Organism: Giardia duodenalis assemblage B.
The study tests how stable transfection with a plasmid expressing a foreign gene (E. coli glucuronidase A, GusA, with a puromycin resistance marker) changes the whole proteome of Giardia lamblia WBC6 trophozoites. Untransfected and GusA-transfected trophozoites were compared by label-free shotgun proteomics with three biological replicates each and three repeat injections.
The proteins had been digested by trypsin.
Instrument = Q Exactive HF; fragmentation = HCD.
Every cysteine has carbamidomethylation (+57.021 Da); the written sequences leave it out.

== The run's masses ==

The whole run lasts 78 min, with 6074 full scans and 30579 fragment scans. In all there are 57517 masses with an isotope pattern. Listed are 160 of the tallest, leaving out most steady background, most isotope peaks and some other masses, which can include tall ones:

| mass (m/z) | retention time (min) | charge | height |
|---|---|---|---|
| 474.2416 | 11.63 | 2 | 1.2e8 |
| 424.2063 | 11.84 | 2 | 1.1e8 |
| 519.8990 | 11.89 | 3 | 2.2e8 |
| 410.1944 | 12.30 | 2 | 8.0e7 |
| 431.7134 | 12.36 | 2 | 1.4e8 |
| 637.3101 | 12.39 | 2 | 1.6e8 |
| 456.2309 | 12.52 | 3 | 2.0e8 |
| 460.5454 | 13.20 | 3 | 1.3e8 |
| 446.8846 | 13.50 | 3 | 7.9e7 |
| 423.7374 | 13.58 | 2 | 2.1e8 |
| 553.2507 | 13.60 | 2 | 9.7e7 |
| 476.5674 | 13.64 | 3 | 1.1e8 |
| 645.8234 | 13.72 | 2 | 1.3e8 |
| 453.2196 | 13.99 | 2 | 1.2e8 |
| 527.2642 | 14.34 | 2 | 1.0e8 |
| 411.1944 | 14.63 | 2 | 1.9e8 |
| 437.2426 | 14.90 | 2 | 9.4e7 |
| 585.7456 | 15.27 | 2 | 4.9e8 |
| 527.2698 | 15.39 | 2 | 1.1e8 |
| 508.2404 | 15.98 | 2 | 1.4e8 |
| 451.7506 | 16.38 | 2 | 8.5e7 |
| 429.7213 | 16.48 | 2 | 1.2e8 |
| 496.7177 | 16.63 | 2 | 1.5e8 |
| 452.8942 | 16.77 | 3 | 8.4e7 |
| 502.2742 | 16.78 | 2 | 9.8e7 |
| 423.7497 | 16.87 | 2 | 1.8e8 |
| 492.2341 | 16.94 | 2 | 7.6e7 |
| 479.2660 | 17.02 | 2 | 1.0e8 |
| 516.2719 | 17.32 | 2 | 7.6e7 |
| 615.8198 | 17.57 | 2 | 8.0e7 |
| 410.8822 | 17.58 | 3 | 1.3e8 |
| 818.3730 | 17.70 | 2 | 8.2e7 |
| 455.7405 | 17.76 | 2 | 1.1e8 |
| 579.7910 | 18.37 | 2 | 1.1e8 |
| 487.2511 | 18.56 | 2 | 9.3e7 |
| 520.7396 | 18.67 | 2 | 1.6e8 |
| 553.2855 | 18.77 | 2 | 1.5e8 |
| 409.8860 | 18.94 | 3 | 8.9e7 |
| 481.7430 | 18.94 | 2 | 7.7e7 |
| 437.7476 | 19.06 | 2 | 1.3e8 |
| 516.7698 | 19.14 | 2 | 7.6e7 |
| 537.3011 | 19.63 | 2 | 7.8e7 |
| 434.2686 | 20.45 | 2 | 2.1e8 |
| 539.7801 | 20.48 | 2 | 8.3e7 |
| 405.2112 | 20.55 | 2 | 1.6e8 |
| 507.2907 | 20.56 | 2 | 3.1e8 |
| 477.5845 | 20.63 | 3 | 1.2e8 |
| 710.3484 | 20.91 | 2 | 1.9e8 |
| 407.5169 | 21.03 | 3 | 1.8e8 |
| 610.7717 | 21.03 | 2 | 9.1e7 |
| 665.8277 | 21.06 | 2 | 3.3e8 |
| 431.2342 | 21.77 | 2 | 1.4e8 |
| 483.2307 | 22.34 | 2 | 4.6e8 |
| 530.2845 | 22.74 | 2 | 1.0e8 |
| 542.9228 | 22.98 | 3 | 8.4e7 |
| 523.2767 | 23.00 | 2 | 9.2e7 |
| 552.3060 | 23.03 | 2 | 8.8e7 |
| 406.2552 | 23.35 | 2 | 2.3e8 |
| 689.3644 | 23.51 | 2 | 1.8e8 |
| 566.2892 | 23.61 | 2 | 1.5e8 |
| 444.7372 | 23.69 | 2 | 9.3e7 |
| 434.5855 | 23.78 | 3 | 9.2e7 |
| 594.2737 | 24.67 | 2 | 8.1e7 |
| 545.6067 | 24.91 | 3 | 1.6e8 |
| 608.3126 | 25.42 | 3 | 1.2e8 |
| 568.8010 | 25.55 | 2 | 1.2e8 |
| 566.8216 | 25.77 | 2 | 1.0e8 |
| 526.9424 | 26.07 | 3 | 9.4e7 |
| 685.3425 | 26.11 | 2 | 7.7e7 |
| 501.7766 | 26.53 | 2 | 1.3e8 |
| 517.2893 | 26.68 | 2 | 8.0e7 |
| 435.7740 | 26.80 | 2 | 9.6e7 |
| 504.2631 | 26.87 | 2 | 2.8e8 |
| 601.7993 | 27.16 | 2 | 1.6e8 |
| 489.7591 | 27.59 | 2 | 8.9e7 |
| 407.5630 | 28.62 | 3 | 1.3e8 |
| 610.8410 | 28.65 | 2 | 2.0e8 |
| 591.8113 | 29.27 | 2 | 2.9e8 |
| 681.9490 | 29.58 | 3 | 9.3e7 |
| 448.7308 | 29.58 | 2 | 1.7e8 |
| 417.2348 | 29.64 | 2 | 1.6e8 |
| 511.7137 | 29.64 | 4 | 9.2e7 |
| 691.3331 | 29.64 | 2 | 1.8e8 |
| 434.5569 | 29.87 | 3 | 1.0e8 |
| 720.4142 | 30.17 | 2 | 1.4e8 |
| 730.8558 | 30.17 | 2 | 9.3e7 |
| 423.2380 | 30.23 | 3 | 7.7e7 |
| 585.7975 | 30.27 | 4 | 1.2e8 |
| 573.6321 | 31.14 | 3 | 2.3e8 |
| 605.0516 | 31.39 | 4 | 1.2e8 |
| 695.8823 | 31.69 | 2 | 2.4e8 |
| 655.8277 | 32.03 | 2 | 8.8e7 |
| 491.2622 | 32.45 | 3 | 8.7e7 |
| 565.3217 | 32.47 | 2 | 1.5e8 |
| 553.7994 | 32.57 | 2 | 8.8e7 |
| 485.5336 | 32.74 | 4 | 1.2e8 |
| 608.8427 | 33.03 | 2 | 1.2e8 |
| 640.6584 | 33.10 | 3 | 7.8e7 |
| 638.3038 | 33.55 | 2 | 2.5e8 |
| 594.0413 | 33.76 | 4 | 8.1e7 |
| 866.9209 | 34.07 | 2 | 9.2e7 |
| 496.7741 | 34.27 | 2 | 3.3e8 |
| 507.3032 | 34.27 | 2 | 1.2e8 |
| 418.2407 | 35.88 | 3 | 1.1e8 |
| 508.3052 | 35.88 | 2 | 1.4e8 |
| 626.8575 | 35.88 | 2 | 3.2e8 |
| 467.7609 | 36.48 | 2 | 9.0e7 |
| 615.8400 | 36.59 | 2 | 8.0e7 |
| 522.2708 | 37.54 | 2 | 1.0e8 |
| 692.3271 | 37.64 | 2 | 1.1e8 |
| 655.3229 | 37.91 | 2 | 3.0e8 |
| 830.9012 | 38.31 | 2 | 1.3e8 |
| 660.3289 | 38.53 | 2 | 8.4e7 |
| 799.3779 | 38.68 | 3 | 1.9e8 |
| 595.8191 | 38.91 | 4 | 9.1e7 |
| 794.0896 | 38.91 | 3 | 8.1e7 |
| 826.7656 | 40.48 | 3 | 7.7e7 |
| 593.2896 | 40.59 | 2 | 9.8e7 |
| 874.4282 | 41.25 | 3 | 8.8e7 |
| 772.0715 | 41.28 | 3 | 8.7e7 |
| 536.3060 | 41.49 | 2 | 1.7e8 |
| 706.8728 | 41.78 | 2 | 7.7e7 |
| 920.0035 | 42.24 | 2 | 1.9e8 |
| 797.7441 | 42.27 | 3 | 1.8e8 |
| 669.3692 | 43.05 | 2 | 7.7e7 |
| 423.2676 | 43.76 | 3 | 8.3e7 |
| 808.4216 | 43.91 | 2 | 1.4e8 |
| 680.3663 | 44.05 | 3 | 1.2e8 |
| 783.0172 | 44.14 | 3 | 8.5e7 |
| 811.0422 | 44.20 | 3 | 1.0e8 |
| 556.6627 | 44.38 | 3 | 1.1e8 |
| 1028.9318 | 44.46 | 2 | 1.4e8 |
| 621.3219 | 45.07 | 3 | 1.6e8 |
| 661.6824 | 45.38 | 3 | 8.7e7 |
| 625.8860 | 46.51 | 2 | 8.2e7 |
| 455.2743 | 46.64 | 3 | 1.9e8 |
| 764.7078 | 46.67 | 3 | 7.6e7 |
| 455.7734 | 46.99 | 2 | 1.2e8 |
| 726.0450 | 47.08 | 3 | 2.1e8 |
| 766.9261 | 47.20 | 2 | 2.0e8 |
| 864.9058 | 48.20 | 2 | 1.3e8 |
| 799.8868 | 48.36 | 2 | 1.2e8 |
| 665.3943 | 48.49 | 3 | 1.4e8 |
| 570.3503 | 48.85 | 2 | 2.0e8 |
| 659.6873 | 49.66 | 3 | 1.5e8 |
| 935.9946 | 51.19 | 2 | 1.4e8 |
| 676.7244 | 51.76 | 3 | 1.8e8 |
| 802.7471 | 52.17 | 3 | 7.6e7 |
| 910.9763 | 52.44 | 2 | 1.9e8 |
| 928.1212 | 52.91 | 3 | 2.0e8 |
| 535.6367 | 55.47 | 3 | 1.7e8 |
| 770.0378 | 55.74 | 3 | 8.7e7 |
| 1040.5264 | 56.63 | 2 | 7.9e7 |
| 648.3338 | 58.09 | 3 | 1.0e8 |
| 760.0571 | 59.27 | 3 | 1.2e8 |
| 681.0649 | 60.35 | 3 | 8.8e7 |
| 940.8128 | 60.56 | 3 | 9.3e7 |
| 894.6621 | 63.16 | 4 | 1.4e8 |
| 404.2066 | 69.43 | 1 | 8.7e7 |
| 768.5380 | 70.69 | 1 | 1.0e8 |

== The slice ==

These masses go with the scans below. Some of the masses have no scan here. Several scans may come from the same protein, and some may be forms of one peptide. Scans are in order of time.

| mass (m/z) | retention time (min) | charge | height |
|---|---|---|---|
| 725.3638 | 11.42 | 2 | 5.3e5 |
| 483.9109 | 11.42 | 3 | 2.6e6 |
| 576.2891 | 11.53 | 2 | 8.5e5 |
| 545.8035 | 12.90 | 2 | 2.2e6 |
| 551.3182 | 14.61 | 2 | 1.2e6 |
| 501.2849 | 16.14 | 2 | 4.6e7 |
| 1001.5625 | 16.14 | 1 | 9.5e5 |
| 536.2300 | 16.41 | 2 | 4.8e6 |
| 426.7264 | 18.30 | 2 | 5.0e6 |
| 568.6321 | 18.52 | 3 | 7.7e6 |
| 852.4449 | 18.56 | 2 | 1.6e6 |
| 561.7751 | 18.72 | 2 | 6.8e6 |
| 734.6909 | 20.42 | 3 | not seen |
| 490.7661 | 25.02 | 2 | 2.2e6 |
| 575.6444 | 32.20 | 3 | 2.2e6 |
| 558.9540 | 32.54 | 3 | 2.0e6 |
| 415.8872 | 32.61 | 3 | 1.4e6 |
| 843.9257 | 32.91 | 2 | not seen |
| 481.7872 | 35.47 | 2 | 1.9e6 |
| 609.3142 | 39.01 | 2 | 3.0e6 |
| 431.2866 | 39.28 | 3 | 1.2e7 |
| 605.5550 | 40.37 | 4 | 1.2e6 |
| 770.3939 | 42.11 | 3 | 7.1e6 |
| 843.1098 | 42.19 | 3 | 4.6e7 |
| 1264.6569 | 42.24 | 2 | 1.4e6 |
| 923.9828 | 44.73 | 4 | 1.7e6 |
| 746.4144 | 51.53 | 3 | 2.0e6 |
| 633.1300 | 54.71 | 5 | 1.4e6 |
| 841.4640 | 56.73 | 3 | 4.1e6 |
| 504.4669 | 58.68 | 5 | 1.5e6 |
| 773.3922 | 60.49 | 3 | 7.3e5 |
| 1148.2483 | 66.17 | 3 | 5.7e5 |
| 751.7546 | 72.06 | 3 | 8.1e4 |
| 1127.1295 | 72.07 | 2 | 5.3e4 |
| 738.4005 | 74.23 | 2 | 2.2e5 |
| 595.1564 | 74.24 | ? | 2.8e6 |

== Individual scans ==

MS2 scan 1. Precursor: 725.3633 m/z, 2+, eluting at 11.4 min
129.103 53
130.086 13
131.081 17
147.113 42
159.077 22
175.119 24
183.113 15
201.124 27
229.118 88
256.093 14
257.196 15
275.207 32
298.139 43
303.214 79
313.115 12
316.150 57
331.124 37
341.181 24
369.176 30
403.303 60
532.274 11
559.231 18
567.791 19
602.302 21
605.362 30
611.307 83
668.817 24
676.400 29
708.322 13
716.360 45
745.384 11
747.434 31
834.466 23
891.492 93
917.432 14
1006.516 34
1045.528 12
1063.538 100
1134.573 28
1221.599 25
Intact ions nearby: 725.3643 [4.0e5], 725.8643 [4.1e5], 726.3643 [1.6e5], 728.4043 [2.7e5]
ID: LDSAGDGSAASDKKK
Confidence: 99%
Assignments: 147.11 (y1), 275.21 (y2), 403.30 (y3), 605.36 (y5), 676.40 (y6), 747.43 (y7), 834.47 (y8), 891.49 (y9), 1006.52 (y10), 1063.54 (y11), 532.27 (y11++), 1134.57 (y12), 567.79 (y12++), 1221.60 (y13), 611.31 (y13++), 668.82 (y14++), 229.12 (b2), 316.15 (b3), 559.23 (b6), 129.10 (y1-H2O), 130.09 (y1-NH3), 257.20 (y2-H2O), 1045.53 (y11-H2O), 602.30 (y13-H2O++), 298.14 (b3-H2O), 369.18 (b4-H2O), 201.12 (a2), 716.36 (precursor-H2O++), 131.08 (internal SA-CO), 159.08 (internal SA), 331.12 (internal DSAG)

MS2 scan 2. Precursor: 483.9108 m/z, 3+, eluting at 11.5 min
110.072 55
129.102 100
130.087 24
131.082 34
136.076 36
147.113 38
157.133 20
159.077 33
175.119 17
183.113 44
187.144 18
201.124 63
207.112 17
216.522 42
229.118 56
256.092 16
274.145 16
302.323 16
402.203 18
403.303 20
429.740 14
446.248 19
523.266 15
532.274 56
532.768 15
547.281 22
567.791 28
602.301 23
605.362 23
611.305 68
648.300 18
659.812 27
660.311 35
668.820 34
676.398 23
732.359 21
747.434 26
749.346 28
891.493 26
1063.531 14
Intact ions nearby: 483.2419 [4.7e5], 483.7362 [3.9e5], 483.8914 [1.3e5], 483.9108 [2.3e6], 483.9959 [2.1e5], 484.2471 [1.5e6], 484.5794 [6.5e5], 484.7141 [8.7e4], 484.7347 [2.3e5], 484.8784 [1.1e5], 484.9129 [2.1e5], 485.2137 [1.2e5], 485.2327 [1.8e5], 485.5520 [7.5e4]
The same neutral mass as scan 1, in a different charge state and at about the same time. The peaks in common include that scan's y6, y7, y9, y11, y11++, y12++, y13++ and y14++.
ID: LDSAGDGSAASDKKK
Confidence: 99%
Assignments: 147.11 (y1), 403.30 (y3), 605.36 (y5), 676.40 (y6), 747.43 (y7), 891.49 (y9), 446.25 (y9++), 1063.53 (y11), 532.27 (y11++), 567.79 (y12++), 611.31 (y13++), 668.82 (y14++), 229.12 (b2), 129.10 (y1-H2O), 130.09 (y1-NH3), 523.27 (y11-H2O++), 602.30 (y13-H2O++), 659.81 (y14-H2O++), 660.31 (y14-NH3++), 201.12 (a2), 131.08 (internal SA-CO), 159.08 (internal SA)

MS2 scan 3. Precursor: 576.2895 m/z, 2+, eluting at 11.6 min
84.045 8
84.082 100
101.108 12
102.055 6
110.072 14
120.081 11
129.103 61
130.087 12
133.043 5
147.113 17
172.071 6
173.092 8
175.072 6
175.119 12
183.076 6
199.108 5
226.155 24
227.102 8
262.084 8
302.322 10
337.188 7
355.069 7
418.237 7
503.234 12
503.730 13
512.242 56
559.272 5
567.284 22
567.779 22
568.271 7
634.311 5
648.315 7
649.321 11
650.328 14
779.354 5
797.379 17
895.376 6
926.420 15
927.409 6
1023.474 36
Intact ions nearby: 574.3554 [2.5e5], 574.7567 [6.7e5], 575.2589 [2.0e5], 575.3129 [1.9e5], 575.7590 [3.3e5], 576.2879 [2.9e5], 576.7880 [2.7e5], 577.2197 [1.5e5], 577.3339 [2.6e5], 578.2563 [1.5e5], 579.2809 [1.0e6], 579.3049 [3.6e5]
ID: KPEYTDRDK
Confidence: 99%
From: RNA-binding protein (RRM domain) (QR46_4151, A0A132NP99)
Assignments: 147.11 (y1), 418.24 (y3), 634.31 (y5), 797.38 (y6), 926.42 (y7), 1023.47 (y8), 512.24 (y8++), 226.16 (b2), 503.23 (b8++), 129.10 (y1-H2O), 130.09 (y1-NH3), 503.73 (y8-NH3++), 337.19 (b3-H2O), 101.11 (a1), 567.28 (precursor-H2O++), 567.78 (precursor-NH3++), 199.11 (internal PE-CO), 227.10 (internal PE), 84.05 (imm(E-H2O)), 84.08 (imm(K-NH3)), 102.06 (imm(E))

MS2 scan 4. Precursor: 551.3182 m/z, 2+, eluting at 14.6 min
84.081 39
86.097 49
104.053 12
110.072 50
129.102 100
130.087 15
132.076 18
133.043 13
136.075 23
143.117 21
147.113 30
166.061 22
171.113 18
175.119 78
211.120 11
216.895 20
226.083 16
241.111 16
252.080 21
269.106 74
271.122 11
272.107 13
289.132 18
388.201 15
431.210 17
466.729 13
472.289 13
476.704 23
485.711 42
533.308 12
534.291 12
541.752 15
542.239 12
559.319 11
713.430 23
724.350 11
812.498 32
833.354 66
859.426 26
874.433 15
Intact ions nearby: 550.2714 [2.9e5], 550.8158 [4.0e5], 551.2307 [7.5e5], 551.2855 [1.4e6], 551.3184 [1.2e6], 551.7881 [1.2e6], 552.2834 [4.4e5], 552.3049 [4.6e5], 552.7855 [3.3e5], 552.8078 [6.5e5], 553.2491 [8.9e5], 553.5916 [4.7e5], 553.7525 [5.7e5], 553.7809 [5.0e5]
ID: CKVEIARPK picked at isotope +1
Confidence: 55%
Other candidates: another sequence or form - 45%
From: RNA-binding protein (RRM domain) (QR46_4151, A0A132NP99), if the peptide is right
Assignments: 147.11 (y1), 713.43 (y6), 812.50 (y7), 289.13 (b2), 388.20 (b3), 129.10 (y1-H2O), 130.09 (y1-NH3), 271.12 (b2-H2O), 272.11 (b2-NH3), 133.04 (a1), 84.08 (imm(K-NH3)), 86.10 (imm(L/I))

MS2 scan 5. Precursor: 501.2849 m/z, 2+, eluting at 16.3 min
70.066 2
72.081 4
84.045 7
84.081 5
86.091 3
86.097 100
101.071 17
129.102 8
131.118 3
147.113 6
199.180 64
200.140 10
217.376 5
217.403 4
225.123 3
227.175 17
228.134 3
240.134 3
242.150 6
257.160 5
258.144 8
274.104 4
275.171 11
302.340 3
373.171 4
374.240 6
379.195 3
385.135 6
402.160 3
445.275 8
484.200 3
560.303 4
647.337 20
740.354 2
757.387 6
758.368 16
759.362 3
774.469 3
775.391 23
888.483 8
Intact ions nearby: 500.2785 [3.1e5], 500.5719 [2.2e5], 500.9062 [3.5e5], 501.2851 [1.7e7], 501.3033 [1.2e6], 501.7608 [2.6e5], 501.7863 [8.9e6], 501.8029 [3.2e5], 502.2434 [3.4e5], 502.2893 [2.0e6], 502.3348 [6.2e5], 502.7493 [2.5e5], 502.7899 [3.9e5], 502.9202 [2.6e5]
ID: ILQSDAVQK
Confidence: 99%
Assignments: 147.11 (y1), 275.17 (y2), 374.24 (y3), 445.28 (y4), 560.30 (y5), 647.34 (y6), 775.39 (y7), 888.48 (y8), 227.18 (b2), 129.10 (y1-H2O), 257.16 (y2-H2O), 258.14 (y2-NH3), 757.39 (y7-H2O), 758.37 (y7-NH3), 379.20 (y7-H2O++), 199.18 (a2), 200.14 (internal VQ-CO), 228.13 (internal VQ), 242.15 (internal LQ), 274.10 (internal SDA), 373.17 (internal SDAV), 402.16 (internal QSDA), 72.08 (imm(V)), 84.05 (imm(Q-NH3)), 84.08 (imm(K-NH3)), 86.10 (imm(L/I)), 101.07 (imm(Q))

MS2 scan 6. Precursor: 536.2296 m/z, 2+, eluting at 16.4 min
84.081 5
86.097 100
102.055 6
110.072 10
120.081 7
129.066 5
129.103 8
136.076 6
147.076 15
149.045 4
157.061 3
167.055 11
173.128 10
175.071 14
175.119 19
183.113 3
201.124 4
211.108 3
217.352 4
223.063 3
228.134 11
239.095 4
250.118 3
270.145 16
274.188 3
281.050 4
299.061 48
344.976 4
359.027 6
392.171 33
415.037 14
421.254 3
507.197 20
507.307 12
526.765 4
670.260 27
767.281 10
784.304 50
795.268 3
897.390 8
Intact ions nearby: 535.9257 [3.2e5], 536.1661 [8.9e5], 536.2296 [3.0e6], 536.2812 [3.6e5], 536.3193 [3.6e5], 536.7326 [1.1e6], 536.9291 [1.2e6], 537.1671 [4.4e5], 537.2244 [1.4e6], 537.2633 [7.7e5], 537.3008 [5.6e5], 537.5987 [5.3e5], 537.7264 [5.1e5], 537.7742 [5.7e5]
ID: SSINYDGCR
Confidence: 99%
From: RNA-binding protein (RRM domain) (QR46_4151, A0A132NP99)
Assignments: 175.12 (y1), 392.17 (y3), 507.20 (y4), 670.26 (y5), 784.30 (y6), 897.39 (y7), 175.07 (b2), 767.28 (y6-NH3), 157.06 (b2-H2O), 270.15 (b3-H2O), 147.08 (a2), 173.13 (internal SI-CO), 183.11 (internal SI-H2O), 201.12 (internal SI), 228.13 (internal IN), 86.10 (imm(L/I)), 136.08 (imm(Y))

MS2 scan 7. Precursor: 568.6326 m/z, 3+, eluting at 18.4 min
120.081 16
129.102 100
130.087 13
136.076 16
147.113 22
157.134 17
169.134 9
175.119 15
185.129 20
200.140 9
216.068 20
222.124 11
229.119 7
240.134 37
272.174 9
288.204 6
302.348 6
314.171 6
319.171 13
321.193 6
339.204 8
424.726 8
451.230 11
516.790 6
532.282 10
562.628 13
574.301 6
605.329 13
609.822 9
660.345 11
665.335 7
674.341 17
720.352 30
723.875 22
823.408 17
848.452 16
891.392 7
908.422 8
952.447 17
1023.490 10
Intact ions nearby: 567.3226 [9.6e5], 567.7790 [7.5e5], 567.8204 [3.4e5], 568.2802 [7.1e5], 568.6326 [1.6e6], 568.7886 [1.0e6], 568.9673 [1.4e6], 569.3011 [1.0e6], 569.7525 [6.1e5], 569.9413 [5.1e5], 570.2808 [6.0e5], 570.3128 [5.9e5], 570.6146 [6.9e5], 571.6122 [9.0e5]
ID: EKVEADALKDGSGASVK
Confidence: 99%
Assignments: 147.11 (y1), 605.33 (y7), 720.35 (y8), 848.45 (y9), 424.73 (y9++), 516.79 (y11++), 574.30 (y12++), 609.82 (y13++), 674.34 (y14++), 723.88 (y15++), 129.10 (y1-H2O), 130.09 (y1-NH3), 665.34 (y14-H2O++), 240.13 (b2-H2O), 339.20 (b3-H2O), 562.63 (precursor-H2O+++)

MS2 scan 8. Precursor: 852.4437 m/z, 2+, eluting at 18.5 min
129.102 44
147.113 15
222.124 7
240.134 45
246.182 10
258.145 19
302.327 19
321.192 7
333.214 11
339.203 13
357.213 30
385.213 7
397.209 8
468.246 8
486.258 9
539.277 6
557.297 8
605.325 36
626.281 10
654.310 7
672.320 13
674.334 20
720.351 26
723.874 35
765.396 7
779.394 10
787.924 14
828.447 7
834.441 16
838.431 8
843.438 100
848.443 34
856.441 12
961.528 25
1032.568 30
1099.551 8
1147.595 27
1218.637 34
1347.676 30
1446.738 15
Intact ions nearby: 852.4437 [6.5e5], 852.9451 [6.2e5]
The same neutral mass as scan 7, at another charge and at about the same time. Shared peaks include that scan's y1, y7, y8, y9, y14++ and y15++.
ID: EKVEADALKDGSGASVK
Confidence: 99%
Assignments: 147.11 (y1), 246.18 (y2), 333.21 (y3), 605.33 (y7), 720.35 (y8), 848.44 (y9), 961.53 (y10), 1032.57 (y11), 1147.60 (y12), 1218.64 (y13), 1347.68 (y14), 674.33 (y14++), 1446.74 (y15), 723.87 (y15++), 787.92 (y16++), 258.15 (b2), 357.21 (b3), 486.26 (b4), 557.30 (b5), 672.32 (b6), 856.44 (b8), 1099.55 (b10), 779.39 (b16++), 129.10 (y1-H2O), 240.13 (b2-H2O), 339.20 (b3-H2O), 468.25 (b4-H2O), 539.28 (b5-H2O), 654.31 (b6-H2O), 838.43 (b8-H2O), 828.45 (a8), 843.44 (precursor-H2O++)

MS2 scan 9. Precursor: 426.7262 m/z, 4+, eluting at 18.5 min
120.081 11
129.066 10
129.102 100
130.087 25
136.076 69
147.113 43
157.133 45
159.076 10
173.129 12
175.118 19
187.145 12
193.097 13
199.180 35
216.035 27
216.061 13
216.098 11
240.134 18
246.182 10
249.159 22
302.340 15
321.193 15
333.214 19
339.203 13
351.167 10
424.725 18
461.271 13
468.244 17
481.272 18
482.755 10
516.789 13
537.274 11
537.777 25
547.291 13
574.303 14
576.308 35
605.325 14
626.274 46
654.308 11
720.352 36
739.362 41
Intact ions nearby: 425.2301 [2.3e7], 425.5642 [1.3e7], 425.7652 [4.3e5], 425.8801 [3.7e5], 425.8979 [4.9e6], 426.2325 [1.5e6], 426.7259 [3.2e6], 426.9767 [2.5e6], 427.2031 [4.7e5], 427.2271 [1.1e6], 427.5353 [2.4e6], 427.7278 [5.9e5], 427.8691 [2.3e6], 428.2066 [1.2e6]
Same neutral mass as scan 7, in a different charge state and at about the same time. Shared peaks include scan 7's y1, y7, y8, y9++, y11++ and y12++.
ID: EKVEADALKDGSGASVK
Confidence: 99%
Assignments: 147.11 (y1), 246.18 (y2), 333.21 (y3), 461.27 (y5), 605.33 (y7), 720.35 (y8), 424.73 (y9++), 481.27 (y10++), 516.79 (y11++), 574.30 (y12++), 129.10 (y1-H2O), 130.09 (y1-NH3), 240.13 (b2-H2O), 339.20 (b3-H2O), 468.24 (b4-H2O), 654.31 (b6-H2O), 216.10 (internal SGA)

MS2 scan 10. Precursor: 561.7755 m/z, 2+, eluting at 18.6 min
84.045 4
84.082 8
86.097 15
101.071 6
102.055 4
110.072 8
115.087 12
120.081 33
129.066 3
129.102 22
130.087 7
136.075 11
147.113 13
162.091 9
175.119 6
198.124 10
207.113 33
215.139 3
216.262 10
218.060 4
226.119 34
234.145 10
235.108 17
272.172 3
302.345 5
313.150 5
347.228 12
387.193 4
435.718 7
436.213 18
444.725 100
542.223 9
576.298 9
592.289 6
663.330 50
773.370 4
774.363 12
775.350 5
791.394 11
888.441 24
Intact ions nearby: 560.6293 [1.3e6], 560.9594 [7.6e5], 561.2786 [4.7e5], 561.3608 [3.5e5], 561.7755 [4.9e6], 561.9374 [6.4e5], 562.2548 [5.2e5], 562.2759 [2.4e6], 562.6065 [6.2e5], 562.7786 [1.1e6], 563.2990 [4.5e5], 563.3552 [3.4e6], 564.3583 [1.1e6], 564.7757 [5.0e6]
ID: FSPQSGGDLSK
Confidence: 99%
Assignments: 147.11 (y1), 234.15 (y2), 347.23 (y3), 576.30 (y6), 663.33 (y7), 791.39 (y8), 888.44 (y9), 444.73 (y9++), 235.11 (b2), 129.10 (y1-H2O), 130.09 (y1-NH3), 774.36 (y8-NH3), 387.19 (y8-H2O++), 435.72 (y9-H2O++), 436.21 (y9-NH3++), 207.11 (a2), 198.12 (internal PQ-CO), 226.12 (internal PQ), 313.15 (internal SPQ), 542.22 (internal PQSGGD), 84.05 (imm(Q-NH3)), 84.08 (imm(K-NH3)), 86.10 (imm(L/I)), 101.07 (imm(Q)), 120.08 (imm(F))

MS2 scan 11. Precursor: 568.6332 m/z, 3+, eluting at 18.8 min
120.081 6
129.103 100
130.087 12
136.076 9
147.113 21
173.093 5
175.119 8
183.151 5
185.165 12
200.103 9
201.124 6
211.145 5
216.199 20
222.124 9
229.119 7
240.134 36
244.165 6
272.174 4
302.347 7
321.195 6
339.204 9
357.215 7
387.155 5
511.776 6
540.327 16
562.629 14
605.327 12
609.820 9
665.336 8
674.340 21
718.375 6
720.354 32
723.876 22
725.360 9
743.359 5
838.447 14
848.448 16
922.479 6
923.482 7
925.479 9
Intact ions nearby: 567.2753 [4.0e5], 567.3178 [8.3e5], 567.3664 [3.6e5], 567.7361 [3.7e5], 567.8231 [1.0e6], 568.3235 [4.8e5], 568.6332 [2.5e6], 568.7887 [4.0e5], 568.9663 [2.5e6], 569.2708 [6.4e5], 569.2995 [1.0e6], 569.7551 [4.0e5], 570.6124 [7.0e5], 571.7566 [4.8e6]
Same precursor as scan 7 and at about the same time. Shared peaks include scan 7's y1, y7, y8, y9, y13++, y14++ and y15++.
ID: EKVEADALKDGSGASVK
Confidence: 99%
Assignments: 147.11 (y1), 605.33 (y7), 720.35 (y8), 848.45 (y9), 609.82 (y13++), 674.34 (y14++), 723.88 (y15++), 357.22 (b3), 743.36 (b7), 129.10 (y1-H2O), 130.09 (y1-NH3), 665.34 (y14-H2O++), 240.13 (b2-H2O), 339.20 (b3-H2O), 562.63 (precursor-H2O+++), 201.12 (internal VE-CO), 229.12 (internal VE)

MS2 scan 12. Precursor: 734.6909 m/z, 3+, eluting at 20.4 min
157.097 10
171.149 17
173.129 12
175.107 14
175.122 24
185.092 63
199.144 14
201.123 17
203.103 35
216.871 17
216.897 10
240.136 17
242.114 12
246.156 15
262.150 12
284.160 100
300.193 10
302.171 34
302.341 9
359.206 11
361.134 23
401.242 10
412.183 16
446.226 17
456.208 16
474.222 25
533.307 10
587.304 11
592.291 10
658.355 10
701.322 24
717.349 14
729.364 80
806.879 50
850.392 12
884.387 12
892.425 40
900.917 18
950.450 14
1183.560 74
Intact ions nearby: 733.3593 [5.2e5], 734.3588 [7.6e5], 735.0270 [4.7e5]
ID: no confident match
Seems to contain ions of: TTVVTSPGSSTPGHYPQNGSAR [z=3] - 203.10 (b2), 246.16 (y2), 302.17 (b3), 401.24 (b4), 729.36 (y7), 892.43 (y8), 1183.56 (y11)

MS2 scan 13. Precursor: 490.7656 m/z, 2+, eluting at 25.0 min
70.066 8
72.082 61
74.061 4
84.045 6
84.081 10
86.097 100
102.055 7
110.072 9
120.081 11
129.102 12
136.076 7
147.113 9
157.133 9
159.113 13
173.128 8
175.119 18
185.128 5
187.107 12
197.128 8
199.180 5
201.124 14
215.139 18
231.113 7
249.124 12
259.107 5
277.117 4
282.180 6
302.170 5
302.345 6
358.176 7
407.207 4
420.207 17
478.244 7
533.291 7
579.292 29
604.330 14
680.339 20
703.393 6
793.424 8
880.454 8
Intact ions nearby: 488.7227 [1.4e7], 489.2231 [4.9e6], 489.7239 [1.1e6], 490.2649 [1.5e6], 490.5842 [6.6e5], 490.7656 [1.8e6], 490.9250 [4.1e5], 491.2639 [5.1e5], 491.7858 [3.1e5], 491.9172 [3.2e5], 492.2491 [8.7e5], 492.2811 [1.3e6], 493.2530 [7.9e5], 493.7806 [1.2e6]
ID: EFVAISGEK picked at isotope +1
Confidence: 90%
Assignments: 147.11 (y1), 420.21 (y4), 533.29 (y5), 604.33 (y6), 703.39 (y7), 277.12 (b2), 129.10 (y1-H2O), 259.11 (b2-H2O), 358.18 (b3-H2O), 102.06 (a1), 249.12 (a2), 157.13 (internal AI-CO), 173.13 (internal IS-CO), 185.13 (internal AI), 201.12 (internal IS), 72.08 (imm(V)), 84.05 (imm(E-H2O)), 84.08 (imm(K-NH3)), 86.10 (imm(L/I)), 120.08 (imm(F))

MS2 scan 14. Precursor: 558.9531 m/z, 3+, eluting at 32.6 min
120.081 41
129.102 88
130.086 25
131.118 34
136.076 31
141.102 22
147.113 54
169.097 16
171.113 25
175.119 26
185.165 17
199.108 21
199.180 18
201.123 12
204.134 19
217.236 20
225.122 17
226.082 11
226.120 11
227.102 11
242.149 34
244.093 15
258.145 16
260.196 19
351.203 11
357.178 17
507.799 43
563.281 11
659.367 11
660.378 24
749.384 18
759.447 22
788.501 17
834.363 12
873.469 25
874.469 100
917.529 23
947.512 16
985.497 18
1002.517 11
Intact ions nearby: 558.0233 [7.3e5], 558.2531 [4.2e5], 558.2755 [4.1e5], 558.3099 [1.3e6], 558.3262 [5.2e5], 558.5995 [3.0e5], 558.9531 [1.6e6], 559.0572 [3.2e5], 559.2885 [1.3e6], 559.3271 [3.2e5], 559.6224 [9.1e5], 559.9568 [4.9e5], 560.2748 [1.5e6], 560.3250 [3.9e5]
ID: IDKEGVFHSVWTEK
Confidence: 60%
Other candidates: another sequence or form - 40%
Assignments: 147.11 (y1), 563.28 (y4), 749.38 (y6), 129.10 (y1-H2O), 130.09 (y1-NH3), 258.15 (y2-H2O), 201.12 (a2), 120.08 (imm(F))

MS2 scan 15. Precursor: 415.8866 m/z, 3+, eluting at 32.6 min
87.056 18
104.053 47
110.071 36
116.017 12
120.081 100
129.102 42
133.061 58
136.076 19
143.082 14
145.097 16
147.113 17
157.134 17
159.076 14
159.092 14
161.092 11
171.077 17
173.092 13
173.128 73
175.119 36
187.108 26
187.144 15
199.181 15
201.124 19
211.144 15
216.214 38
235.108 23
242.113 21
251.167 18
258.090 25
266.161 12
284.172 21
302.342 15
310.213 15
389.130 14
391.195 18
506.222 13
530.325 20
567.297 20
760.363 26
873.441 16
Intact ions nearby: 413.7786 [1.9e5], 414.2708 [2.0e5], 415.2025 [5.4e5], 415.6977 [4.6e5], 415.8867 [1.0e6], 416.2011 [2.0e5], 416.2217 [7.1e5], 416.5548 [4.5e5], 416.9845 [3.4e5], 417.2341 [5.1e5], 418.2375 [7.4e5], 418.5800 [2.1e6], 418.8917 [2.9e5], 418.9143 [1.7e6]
ID: ISTAIDDFVHK
Confidence: 99%
Assignments: 147.11 (y1), 284.17 (y2), 760.36 (y6), 873.44 (y7), 201.12 (b2), 129.10 (y1-H2O), 266.16 (y2-H2O), 173.13 (a2), 110.07 (imm(H)), 120.08 (imm(F))

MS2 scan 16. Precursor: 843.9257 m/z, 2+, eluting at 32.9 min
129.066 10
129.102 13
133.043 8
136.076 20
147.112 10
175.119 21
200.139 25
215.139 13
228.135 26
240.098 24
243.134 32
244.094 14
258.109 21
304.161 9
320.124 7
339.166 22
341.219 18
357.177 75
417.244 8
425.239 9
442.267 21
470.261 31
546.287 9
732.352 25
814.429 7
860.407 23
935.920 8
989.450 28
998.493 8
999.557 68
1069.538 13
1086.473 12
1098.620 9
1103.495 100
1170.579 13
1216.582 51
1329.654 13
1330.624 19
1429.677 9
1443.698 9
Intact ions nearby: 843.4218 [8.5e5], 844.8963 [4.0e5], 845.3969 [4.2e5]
ID: LENLINEQGEEIER picked at isotope +1
Confidence: 99%
Assignments: 175.12 (y1), 304.16 (y2), 417.24 (y3), 546.29 (y4), 732.35 (y6), 860.41 (y7), 989.45 (y8), 1103.50 (y9), 1216.58 (y10), 1329.65 (y11), 1443.70 (y12), 243.13 (b2), 357.18 (b3), 470.26 (b4), 1086.47 (y9-NH3), 339.17 (b3-H2O), 215.14 (a2), 442.27 (a4), 200.14 (internal NL-CO), 228.14 (internal NL), 240.10 (internal EQ-H2O), 244.09 (internal EN), 258.11 (internal EQ), 341.22 (internal NLI)

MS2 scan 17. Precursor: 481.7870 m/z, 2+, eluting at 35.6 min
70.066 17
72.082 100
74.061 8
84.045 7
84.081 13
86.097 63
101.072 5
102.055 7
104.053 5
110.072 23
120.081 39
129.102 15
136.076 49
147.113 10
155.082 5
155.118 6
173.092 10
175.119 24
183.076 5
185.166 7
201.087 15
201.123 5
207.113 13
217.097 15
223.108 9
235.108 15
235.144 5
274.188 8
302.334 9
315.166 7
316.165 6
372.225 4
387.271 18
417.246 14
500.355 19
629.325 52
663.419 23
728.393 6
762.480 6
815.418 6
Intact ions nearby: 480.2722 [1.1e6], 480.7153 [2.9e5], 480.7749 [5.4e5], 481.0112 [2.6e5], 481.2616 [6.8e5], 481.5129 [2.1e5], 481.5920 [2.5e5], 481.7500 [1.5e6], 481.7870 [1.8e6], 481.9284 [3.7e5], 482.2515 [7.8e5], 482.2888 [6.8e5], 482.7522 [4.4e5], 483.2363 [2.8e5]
ID: EAVYLIVR
Confidence: 99%
Assignments: 175.12 (y1), 274.19 (y2), 387.27 (y3), 500.36 (y4), 663.42 (y5), 762.48 (y6), 201.09 (b2), 183.08 (b2-H2O), 102.06 (a1), 173.09 (a2), 72.08 (imm(V)), 84.05 (imm(E-H2O)), 86.10 (imm(L/I)), 136.08 (imm(Y))

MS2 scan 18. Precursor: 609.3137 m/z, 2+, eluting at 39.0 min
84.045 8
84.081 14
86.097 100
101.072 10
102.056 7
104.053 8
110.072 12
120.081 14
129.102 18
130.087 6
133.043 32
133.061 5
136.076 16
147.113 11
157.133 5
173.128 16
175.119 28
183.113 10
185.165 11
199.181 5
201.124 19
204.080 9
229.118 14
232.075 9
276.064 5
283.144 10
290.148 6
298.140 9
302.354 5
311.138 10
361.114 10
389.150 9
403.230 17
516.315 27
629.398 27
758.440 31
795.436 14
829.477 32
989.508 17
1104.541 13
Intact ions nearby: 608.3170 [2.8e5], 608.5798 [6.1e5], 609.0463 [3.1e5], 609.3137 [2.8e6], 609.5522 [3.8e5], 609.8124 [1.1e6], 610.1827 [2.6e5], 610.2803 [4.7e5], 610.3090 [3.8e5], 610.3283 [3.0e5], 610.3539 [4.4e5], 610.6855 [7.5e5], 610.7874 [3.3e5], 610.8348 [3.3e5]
ID: LDCAELLLDR
Confidence: 99%
Assignments: 175.12 (y1), 290.15 (y2), 403.23 (y3), 516.32 (y4), 629.40 (y5), 758.44 (y6), 829.48 (y7), 989.51 (y8), 1104.54 (y9), 229.12 (b2), 389.15 (b3), 201.12 (a2), 204.08 (internal CA-CO), 232.08 (internal CA), 276.06 (internal DC), 84.05 (imm(E-H2O)), 86.10 (imm(L/I)), 102.06 (imm(E)), 133.04 (imm(C(cam)))

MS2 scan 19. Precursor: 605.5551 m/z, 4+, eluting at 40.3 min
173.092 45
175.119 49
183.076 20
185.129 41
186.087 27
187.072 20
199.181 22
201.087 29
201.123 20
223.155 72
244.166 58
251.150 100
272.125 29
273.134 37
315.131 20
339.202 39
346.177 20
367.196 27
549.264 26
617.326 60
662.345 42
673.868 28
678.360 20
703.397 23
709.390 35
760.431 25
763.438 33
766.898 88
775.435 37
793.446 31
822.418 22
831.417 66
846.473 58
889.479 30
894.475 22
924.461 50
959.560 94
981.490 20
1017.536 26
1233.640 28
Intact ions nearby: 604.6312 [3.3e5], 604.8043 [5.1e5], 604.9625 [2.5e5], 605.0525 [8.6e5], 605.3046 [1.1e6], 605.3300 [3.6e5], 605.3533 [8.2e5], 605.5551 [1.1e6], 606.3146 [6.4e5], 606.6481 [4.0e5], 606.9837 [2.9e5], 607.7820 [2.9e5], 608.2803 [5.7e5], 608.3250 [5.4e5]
ID: EAALANWEDAISEKETNLKER picked at isotope +2
Confidence: 98%
Assignments: 175.12 (y1), 760.43 (y6), 889.48 (y7), 1233.64 (y10), 617.33 (y10++), 673.87 (y11++), 709.39 (y12++), 766.90 (y13++), 831.42 (y14++), 924.46 (y15++), 981.49 (y16++), 201.09 (b2), 272.13 (b3), 822.42 (y14-H2O++), 183.08 (b2-H2O), 367.20 (b4-H2O), 173.09 (a2), 185.13 (internal AL), 186.09 (internal AN), 187.07 (internal DA), 201.12 (internal IS)

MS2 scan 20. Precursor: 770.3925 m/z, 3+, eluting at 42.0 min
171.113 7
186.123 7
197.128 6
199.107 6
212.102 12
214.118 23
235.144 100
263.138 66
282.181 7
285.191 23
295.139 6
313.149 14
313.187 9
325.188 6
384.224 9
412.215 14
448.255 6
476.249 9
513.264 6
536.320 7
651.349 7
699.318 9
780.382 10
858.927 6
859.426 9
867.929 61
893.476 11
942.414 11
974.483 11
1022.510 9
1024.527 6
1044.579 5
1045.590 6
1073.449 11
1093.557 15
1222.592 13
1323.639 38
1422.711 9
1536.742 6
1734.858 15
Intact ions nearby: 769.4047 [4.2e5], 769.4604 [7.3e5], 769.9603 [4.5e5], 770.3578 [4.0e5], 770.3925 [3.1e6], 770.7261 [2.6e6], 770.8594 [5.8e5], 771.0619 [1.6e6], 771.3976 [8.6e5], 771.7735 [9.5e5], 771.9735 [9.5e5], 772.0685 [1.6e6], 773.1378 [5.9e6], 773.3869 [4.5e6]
ID: VYVGGVPTNVTEAEIEDNFKK
Confidence: 99%
From: RNA-binding protein (RRM domain) (QR46_4151, A0A132NP99)
Assignments: 536.32 (y4), 651.35 (y5), 780.38 (y6), 893.48 (y7), 1022.51 (y8), 1093.56 (y9), 1222.59 (y10), 1323.64 (y11), 1422.71 (y12), 1536.74 (y13), 1734.86 (y15), 867.93 (y15++), 974.48 (y18++), 263.14 (b2), 476.25 (b5), 858.93 (y15-H2O++), 859.43 (y15-NH3++), 235.14 (a2), 448.26 (a5), 171.11 (internal PT-CO), 186.12 (internal NV-CO), 197.13 (internal VP), 199.11 (internal PT), 214.12 (internal NV), 295.14 (internal PTN-H2O), 313.15 (internal PTN), 313.19 (internal VGGV), 412.22 (internal VPTN), 513.26 (internal PTNVT)

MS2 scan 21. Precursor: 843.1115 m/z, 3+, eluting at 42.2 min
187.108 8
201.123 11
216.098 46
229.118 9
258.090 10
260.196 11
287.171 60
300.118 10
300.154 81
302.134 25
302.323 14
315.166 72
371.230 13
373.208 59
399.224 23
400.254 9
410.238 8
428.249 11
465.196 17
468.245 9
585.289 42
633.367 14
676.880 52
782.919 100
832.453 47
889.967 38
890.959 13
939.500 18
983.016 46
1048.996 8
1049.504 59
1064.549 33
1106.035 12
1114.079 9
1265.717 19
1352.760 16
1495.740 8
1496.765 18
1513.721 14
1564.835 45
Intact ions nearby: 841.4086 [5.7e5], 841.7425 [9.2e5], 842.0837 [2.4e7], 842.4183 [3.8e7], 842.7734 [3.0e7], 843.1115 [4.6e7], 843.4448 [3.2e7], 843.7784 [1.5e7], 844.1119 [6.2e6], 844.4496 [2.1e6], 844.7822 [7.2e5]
ID: GIEVYSVDVPDSPPTRPSIEQLK picked at isotope +1
Confidence: 90%
Assignments: 260.20 (y2), 1265.72 (y11), 633.37 (y11++), 1352.76 (y12), 676.88 (y12++), 1564.84 (y14), 782.92 (y14++), 832.45 (y15++), 889.97 (y16++), 939.50 (y17++), 983.02 (y18++), 1064.55 (y19++), 1114.08 (y20++), 300.15 (b3), 399.22 (b4), 371.23 (y3-NH3), 187.11 (internal SV), 201.12 (internal SI), 229.12 (internal EV), 300.12 (internal PDS), 302.13 (internal SVD), 465.20 (internal YSVD)

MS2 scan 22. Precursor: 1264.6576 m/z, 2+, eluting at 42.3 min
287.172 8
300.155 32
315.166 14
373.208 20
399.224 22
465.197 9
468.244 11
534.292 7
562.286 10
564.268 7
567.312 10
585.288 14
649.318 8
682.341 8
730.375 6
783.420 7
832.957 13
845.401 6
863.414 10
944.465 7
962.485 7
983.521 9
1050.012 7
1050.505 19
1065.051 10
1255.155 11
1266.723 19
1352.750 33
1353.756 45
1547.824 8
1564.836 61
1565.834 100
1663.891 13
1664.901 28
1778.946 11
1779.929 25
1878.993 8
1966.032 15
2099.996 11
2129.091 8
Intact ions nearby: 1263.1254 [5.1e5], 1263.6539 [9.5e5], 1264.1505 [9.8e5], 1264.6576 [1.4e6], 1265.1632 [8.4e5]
ID: GIEVYSVDVPDSPPTRPSIEQ[+0.9840]LK picked at isotope +1
Confidence: 90%
Assignments: 1266.72 (y11), 1353.76 (y12), 1565.83 (y14), 783.42 (y14++), 1664.90 (y15), 832.96 (y15++), 1779.93 (y16), 1878.99 (y17), 1966.03 (y18), 983.52 (y18++), 2129.09 (y19), 1065.05 (y19++), 300.16 (b3), 399.22 (b4), 562.29 (b5), 649.32 (b6), 863.41 (b8), 962.49 (b9), 1547.82 (y14-H2O), 730.38 (b7-H2O), 845.40 (b8-H2O), 944.47 (b9-H2O), 1255.16 (precursor-H2O++)

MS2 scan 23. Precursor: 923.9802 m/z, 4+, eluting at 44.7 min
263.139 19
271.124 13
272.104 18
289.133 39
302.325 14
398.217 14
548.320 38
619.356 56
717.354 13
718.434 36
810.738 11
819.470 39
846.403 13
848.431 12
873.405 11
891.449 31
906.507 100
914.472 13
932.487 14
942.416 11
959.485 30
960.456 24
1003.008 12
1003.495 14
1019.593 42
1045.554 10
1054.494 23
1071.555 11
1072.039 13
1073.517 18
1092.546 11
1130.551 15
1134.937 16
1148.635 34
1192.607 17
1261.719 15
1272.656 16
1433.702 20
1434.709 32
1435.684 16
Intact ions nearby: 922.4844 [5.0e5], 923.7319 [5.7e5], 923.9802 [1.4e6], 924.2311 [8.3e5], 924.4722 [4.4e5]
ID: KCPGMDAISIGPTIKNPHSPQEALEISTVAPIYR picked at isotope +2
Confidence: 80%
Other candidates: KCPGMDAISIGPTIKN[+0.9840]PHSPQEALEISTVAPIYR picked at isotope +1 - 10%; another sequence or form - 10%
Assignments under the best match: 548.32 (y4), 619.36 (y5), 718.43 (y6), 819.47 (y7), 906.51 (y8), 1019.59 (y9), 1148.64 (y10), 1261.72 (y11), 1134.94 (y32+++), 289.13 (b2), 873.41 (b8), 1073.52 (b10), 1130.55 (b11), 959.49 (b18++), 1003.01 (b19++), 810.74 (b23+++), 848.43 (b24+++), 891.45 (b25+++), 271.12 (b2-H2O), 272.10 (b2-NH3), 942.42 (b9-H2O)

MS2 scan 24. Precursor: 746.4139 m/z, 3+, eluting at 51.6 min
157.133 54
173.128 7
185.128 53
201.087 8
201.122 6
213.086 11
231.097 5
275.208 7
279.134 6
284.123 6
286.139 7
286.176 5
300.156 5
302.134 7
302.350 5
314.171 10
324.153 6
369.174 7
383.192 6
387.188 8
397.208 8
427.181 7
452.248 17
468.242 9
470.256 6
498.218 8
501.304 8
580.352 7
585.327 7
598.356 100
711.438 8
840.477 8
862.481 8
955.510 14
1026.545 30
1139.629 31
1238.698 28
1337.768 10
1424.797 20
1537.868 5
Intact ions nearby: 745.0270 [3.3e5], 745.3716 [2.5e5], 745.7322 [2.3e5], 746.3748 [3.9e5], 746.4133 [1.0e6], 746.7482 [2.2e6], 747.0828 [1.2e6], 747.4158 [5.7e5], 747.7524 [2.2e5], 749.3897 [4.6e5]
ID: LAETVDALSVVIADEIPPEKK
Confidence: 99%
Assignments: 275.21 (y2), 501.30 (y4), 598.36 (y5), 711.44 (y6), 840.48 (y7), 955.51 (y8), 1026.55 (y9), 1139.63 (y10), 1238.70 (y11), 1337.77 (y12), 1424.80 (y13), 862.48 (y16++), 185.13 (b2), 314.17 (b3), 397.21 (b4-H2O), 157.13 (a2), 286.18 (a3), 173.13 (internal TV-CO), 201.09 (internal AE), 201.12 (internal TV), 213.09 (internal ET-H2O), 231.10 (internal ET), 284.12 (internal AET-H2O), 286.14 (internal VDA), 300.16 (internal DAL), 302.13 (internal AET), 324.15 (internal PPE), 387.19 (internal TVDA), 452.25 (internal PPEK)

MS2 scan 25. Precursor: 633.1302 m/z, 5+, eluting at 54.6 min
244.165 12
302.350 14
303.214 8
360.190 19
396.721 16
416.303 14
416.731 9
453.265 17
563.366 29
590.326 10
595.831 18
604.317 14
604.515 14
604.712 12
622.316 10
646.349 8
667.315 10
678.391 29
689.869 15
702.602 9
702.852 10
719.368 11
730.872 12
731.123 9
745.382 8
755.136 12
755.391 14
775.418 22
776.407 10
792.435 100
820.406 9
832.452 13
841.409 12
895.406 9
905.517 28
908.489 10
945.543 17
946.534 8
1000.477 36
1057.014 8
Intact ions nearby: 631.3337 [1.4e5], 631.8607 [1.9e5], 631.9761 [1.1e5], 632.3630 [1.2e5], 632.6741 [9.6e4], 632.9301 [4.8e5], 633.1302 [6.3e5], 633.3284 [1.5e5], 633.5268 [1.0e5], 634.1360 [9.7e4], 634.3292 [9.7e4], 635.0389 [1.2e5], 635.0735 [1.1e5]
ID: AAPLLEHELLCKDYQSTGDLINDFLKR picked at isotope +2
Confidence: 90%
Assignments: 303.21 (y2), 416.30 (y3), 563.37 (y4), 678.39 (y5), 792.44 (y6), 396.72 (y6++), 905.52 (y7), 453.27 (y7++), 595.83 (y10++), 646.35 (y11++), 689.87 (y12++), 604.32 (y25^5), 775.42 (y6-NH3), 745.38 (y13-NH3++), 590.33 (internal PLLEH), 719.37 (internal PLLEHE), 604.52 (y25^5 iso1), 604.71 (y25^5 iso2)

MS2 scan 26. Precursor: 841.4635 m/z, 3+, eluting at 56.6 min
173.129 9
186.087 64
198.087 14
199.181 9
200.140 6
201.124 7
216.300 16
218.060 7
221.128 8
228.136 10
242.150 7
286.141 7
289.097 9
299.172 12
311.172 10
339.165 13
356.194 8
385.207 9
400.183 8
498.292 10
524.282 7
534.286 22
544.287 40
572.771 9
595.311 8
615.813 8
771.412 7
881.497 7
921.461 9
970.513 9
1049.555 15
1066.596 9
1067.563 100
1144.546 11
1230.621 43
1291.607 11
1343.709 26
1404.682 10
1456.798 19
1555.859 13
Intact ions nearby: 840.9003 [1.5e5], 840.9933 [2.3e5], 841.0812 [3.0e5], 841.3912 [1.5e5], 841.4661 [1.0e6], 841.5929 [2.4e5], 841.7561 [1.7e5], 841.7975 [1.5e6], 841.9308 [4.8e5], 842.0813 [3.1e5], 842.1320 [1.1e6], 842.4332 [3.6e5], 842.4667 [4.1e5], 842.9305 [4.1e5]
ID: ANLGVNLGDIVILYPAQNLPYHK
Confidence: 99%
Assignments: 544.29 (y4), 771.41 (y6), 970.51 (y8), 1067.56 (y9), 534.29 (y9++), 1230.62 (y10), 615.81 (y10++), 1343.71 (y11), 1456.80 (y12), 1555.86 (y13), 186.09 (b2), 299.17 (b3), 356.19 (b4), 1066.60 (b11), 339.17 (b4-NH3), 1049.56 (b11-NH3), 200.14 (internal NL-CO), 228.14 (internal NL), 286.14 (internal LGD), 385.21 (internal GDIV), 400.18 (internal NLGD), 524.28 (internal PAQNL)

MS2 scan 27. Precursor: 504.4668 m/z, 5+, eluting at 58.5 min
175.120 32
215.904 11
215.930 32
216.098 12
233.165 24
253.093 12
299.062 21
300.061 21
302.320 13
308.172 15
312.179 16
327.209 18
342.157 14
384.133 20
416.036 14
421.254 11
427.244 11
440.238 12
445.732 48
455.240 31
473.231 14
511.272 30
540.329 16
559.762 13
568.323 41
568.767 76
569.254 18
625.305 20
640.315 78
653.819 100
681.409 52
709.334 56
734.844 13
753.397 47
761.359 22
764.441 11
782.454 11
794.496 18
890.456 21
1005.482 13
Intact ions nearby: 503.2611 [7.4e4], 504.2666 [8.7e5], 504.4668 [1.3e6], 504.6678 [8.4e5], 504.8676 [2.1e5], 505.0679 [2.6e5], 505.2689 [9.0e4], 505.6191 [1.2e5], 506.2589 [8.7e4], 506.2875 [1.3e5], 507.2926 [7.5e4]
ID: no peptide assigned

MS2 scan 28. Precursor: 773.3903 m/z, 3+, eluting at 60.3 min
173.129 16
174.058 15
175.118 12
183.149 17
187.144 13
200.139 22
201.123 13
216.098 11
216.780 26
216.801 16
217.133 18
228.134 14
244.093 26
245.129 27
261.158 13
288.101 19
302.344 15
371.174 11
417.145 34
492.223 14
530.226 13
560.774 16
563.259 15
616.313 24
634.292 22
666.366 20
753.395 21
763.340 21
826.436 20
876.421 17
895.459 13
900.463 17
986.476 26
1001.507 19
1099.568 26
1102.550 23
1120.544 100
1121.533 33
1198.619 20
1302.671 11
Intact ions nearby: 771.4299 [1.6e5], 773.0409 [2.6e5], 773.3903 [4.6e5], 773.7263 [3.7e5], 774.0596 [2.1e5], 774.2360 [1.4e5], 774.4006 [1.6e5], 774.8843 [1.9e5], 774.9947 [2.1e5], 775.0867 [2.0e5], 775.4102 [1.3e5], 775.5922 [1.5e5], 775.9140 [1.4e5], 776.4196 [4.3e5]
ID: KNMELPICLVPFIEAAACNK
Confidence: 90%
Assignments: 261.16 (y2), 492.22 (y4), 563.26 (y5), 634.29 (y6), 763.34 (y7), 876.42 (y8), 1120.54 (y10), 560.77 (y10++), 616.31 (b5), 986.48 (b8), 1099.57 (b9), 1198.62 (b10), 217.13 (internal PF-CO), 245.13 (internal PF), 371.17 (internal PIC)

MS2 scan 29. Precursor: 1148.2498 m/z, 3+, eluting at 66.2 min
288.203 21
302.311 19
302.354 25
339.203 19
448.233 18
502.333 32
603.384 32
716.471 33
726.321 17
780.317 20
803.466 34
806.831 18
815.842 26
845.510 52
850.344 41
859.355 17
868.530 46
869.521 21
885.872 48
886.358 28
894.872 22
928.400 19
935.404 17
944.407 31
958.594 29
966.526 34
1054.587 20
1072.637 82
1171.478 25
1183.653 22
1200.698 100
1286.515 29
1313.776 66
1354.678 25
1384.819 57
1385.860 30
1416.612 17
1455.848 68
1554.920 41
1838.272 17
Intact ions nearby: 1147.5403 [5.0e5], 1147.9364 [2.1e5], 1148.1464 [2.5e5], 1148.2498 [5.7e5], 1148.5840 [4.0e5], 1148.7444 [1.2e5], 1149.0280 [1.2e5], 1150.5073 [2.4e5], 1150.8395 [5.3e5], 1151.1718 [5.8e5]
ID: EADIDGPSKEDDATDASAVVAALQNIELTTLLR picked at isotope +1
Confidence: 99%
From: Protein 21.1 (QR46_1402, A0A132NWZ6)
Assignments: 288.20 (y2), 502.33 (y4), 603.38 (y5), 716.47 (y6), 845.51 (y7), 958.59 (y8), 1072.64 (y9), 1200.70 (y10), 1313.78 (y11), 1384.82 (y12), 1455.85 (y13), 1554.92 (y14), 780.32 (b15++), 815.84 (b16++), 859.36 (b17++), 894.87 (b18++), 944.41 (b19++), 806.83 (b16-H2O++), 850.34 (b17-H2O++), 885.87 (b18-H2O++), 886.36 (b18-NH3++), 935.40 (b19-H2O++)

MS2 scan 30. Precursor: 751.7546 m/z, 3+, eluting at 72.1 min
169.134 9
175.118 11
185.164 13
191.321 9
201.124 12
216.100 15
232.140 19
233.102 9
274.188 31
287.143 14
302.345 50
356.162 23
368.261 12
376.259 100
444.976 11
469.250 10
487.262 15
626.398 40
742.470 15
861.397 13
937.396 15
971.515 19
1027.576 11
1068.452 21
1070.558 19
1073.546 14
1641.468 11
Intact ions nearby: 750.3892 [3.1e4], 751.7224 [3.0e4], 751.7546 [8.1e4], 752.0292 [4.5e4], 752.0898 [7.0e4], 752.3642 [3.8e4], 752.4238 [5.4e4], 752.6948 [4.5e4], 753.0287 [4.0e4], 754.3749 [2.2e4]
ID: [+42.0106]-MLSLSQIVGVIVDETPLAIGR
Confidence: 90%
Assignments: 175.12 (y1), 232.14 (y2), 626.40 (y6), 287.14 (b2), 487.26 (b4), 971.52 (b9), 356.16 (b3-H2O), 469.25 (b4-H2O)

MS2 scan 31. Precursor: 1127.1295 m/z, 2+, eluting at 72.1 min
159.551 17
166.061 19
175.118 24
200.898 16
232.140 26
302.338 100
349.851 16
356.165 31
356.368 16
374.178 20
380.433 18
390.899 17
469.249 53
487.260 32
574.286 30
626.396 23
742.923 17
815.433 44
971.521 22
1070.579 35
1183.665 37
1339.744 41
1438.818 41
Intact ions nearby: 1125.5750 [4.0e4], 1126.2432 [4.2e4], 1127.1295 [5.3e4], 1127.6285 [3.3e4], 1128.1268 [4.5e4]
The same neutral mass as scan 30, in a different charge state and at about the same time. Shared peaks include scan 30's b4, b9, y1, y2 and y6.
ID: [+42.0106]-MLSLSQIVGVIVDETPLAIGR
Confidence: 99%
Assignments: 175.12 (y1), 232.14 (y2), 626.40 (y6), 1339.74 (y13), 1438.82 (y14), 374.18 (b3), 487.26 (b4), 574.29 (b5), 815.43 (b7), 971.52 (b9), 1070.58 (b10), 1183.67 (b11), 356.17 (b3-H2O), 469.25 (b4-H2O)

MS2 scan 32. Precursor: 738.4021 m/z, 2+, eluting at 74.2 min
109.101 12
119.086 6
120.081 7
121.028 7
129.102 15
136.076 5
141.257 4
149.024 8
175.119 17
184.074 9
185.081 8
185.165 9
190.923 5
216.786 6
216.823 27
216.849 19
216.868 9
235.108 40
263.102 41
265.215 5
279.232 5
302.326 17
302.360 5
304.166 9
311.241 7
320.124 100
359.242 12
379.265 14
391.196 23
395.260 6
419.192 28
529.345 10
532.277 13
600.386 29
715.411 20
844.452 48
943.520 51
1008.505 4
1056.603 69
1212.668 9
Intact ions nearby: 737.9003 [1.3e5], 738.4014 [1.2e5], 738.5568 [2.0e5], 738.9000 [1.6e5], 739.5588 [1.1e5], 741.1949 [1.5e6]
ID: no reliable match
Seems to contain ions of: DFGVLVEDAGIALR [z=2] - 175.12 (y1), 263.10 (b2), 320.12 (b3), 359.24 (y3), 419.19 (b4), 529.35 (y5), 532.28 (b5), 600.39 (y6), 715.41 (y7), 844.45 (y8), 943.52 (y9), 1056.60 (y10)

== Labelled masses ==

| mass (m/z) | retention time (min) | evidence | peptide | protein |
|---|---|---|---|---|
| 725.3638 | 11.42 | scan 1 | LDSAGDGSAASDKKK | - |
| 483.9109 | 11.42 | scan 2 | LDSAGDGSAASDKKK | - |
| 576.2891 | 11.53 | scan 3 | KPEYTDRDK | RNA-binding protein (RRM domain) (A0A132NP99) |
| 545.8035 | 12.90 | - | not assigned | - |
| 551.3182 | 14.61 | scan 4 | CKVEIARPK picked at isotope +1 (uncertain) | RNA-binding protein (RRM domain) (A0A132NP99), if the peptide is right |
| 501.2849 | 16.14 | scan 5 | ILQSDAVQK | - |
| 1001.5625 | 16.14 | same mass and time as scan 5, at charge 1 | ILQSDAVQK | - |
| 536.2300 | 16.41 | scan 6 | SSINYDGCR | RNA-binding protein (RRM domain) (A0A132NP99) |
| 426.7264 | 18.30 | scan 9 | EKVEADALKDGSGASVK | - |
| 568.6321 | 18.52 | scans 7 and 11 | EKVEADALKDGSGASVK | - |
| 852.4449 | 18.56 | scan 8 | EKVEADALKDGSGASVK | - |
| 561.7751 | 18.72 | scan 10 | FSPQSGGDLSK | - |
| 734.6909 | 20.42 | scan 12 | not assigned | - |
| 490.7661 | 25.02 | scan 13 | EFVAISGEK picked at isotope +1 | - |
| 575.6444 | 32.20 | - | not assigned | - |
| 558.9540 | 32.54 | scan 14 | IDKEGVFHSVWTEK (uncertain) | - |
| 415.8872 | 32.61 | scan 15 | ISTAIDDFVHK | - |
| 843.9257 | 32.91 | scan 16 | LENLINEQGEEIER picked at isotope +1 | - |
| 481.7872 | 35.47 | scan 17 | EAVYLIVR | - |
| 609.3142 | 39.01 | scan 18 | LDCAELLLDR | - |
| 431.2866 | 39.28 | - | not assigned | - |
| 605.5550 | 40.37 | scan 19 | EAALANWEDAISEKETNLKER picked at isotope +2 | - |
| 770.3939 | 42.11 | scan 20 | VYVGGVPTNVTEAEIEDNFKK | RNA-binding protein (RRM domain) (A0A132NP99) |
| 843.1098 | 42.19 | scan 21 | GIEVYSVDVPDSPPTRPSIEQLK picked at isotope +1 | - |
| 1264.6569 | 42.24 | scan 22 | GIEVYSVDVPDSPPTRPSIEQ[+0.9840]LK picked at isotope +1 | - |
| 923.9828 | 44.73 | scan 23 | KCPGMDAISIGPTIKNPHSPQEALEISTVAPIYR picked at isotope +2 (uncertain) | - |
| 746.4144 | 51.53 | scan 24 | LAETVDALSVVIADEIPPEKK | - |
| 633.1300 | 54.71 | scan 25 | AAPLLEHELLCKDYQSTGDLINDFLKR picked at isotope +2 | - |
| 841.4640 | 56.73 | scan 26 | ANLGVNLGDIVILYPAQNLPYHK | - |
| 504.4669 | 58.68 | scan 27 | not assigned | - |
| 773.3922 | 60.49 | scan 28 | KNMELPICLVPFIEAAACNK | - |
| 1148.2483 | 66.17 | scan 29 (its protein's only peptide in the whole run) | EADIDGPSKEDDATDASAVVAALQNIELTTLLR picked at isotope +1 | Protein 21.1 (A0A132NWZ6) (rests on one peptide) |
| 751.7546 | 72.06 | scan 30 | [+42.0106]-MLSLSQIVGVIVDETPLAIGR | - |
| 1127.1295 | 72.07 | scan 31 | [+42.0106]-MLSLSQIVGVIVDETPLAIGR | - |
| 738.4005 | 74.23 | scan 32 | not assigned | - |
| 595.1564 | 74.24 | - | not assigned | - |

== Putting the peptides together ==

- Scans 3, 6 and 20: 3 peptides of RNA-binding protein (RRM domain) (QR46_4151, A0A132NP99). These scans cover residues 8-28, 77-85 and 201-209 of its 273 residues. Scan 4 may belong here too.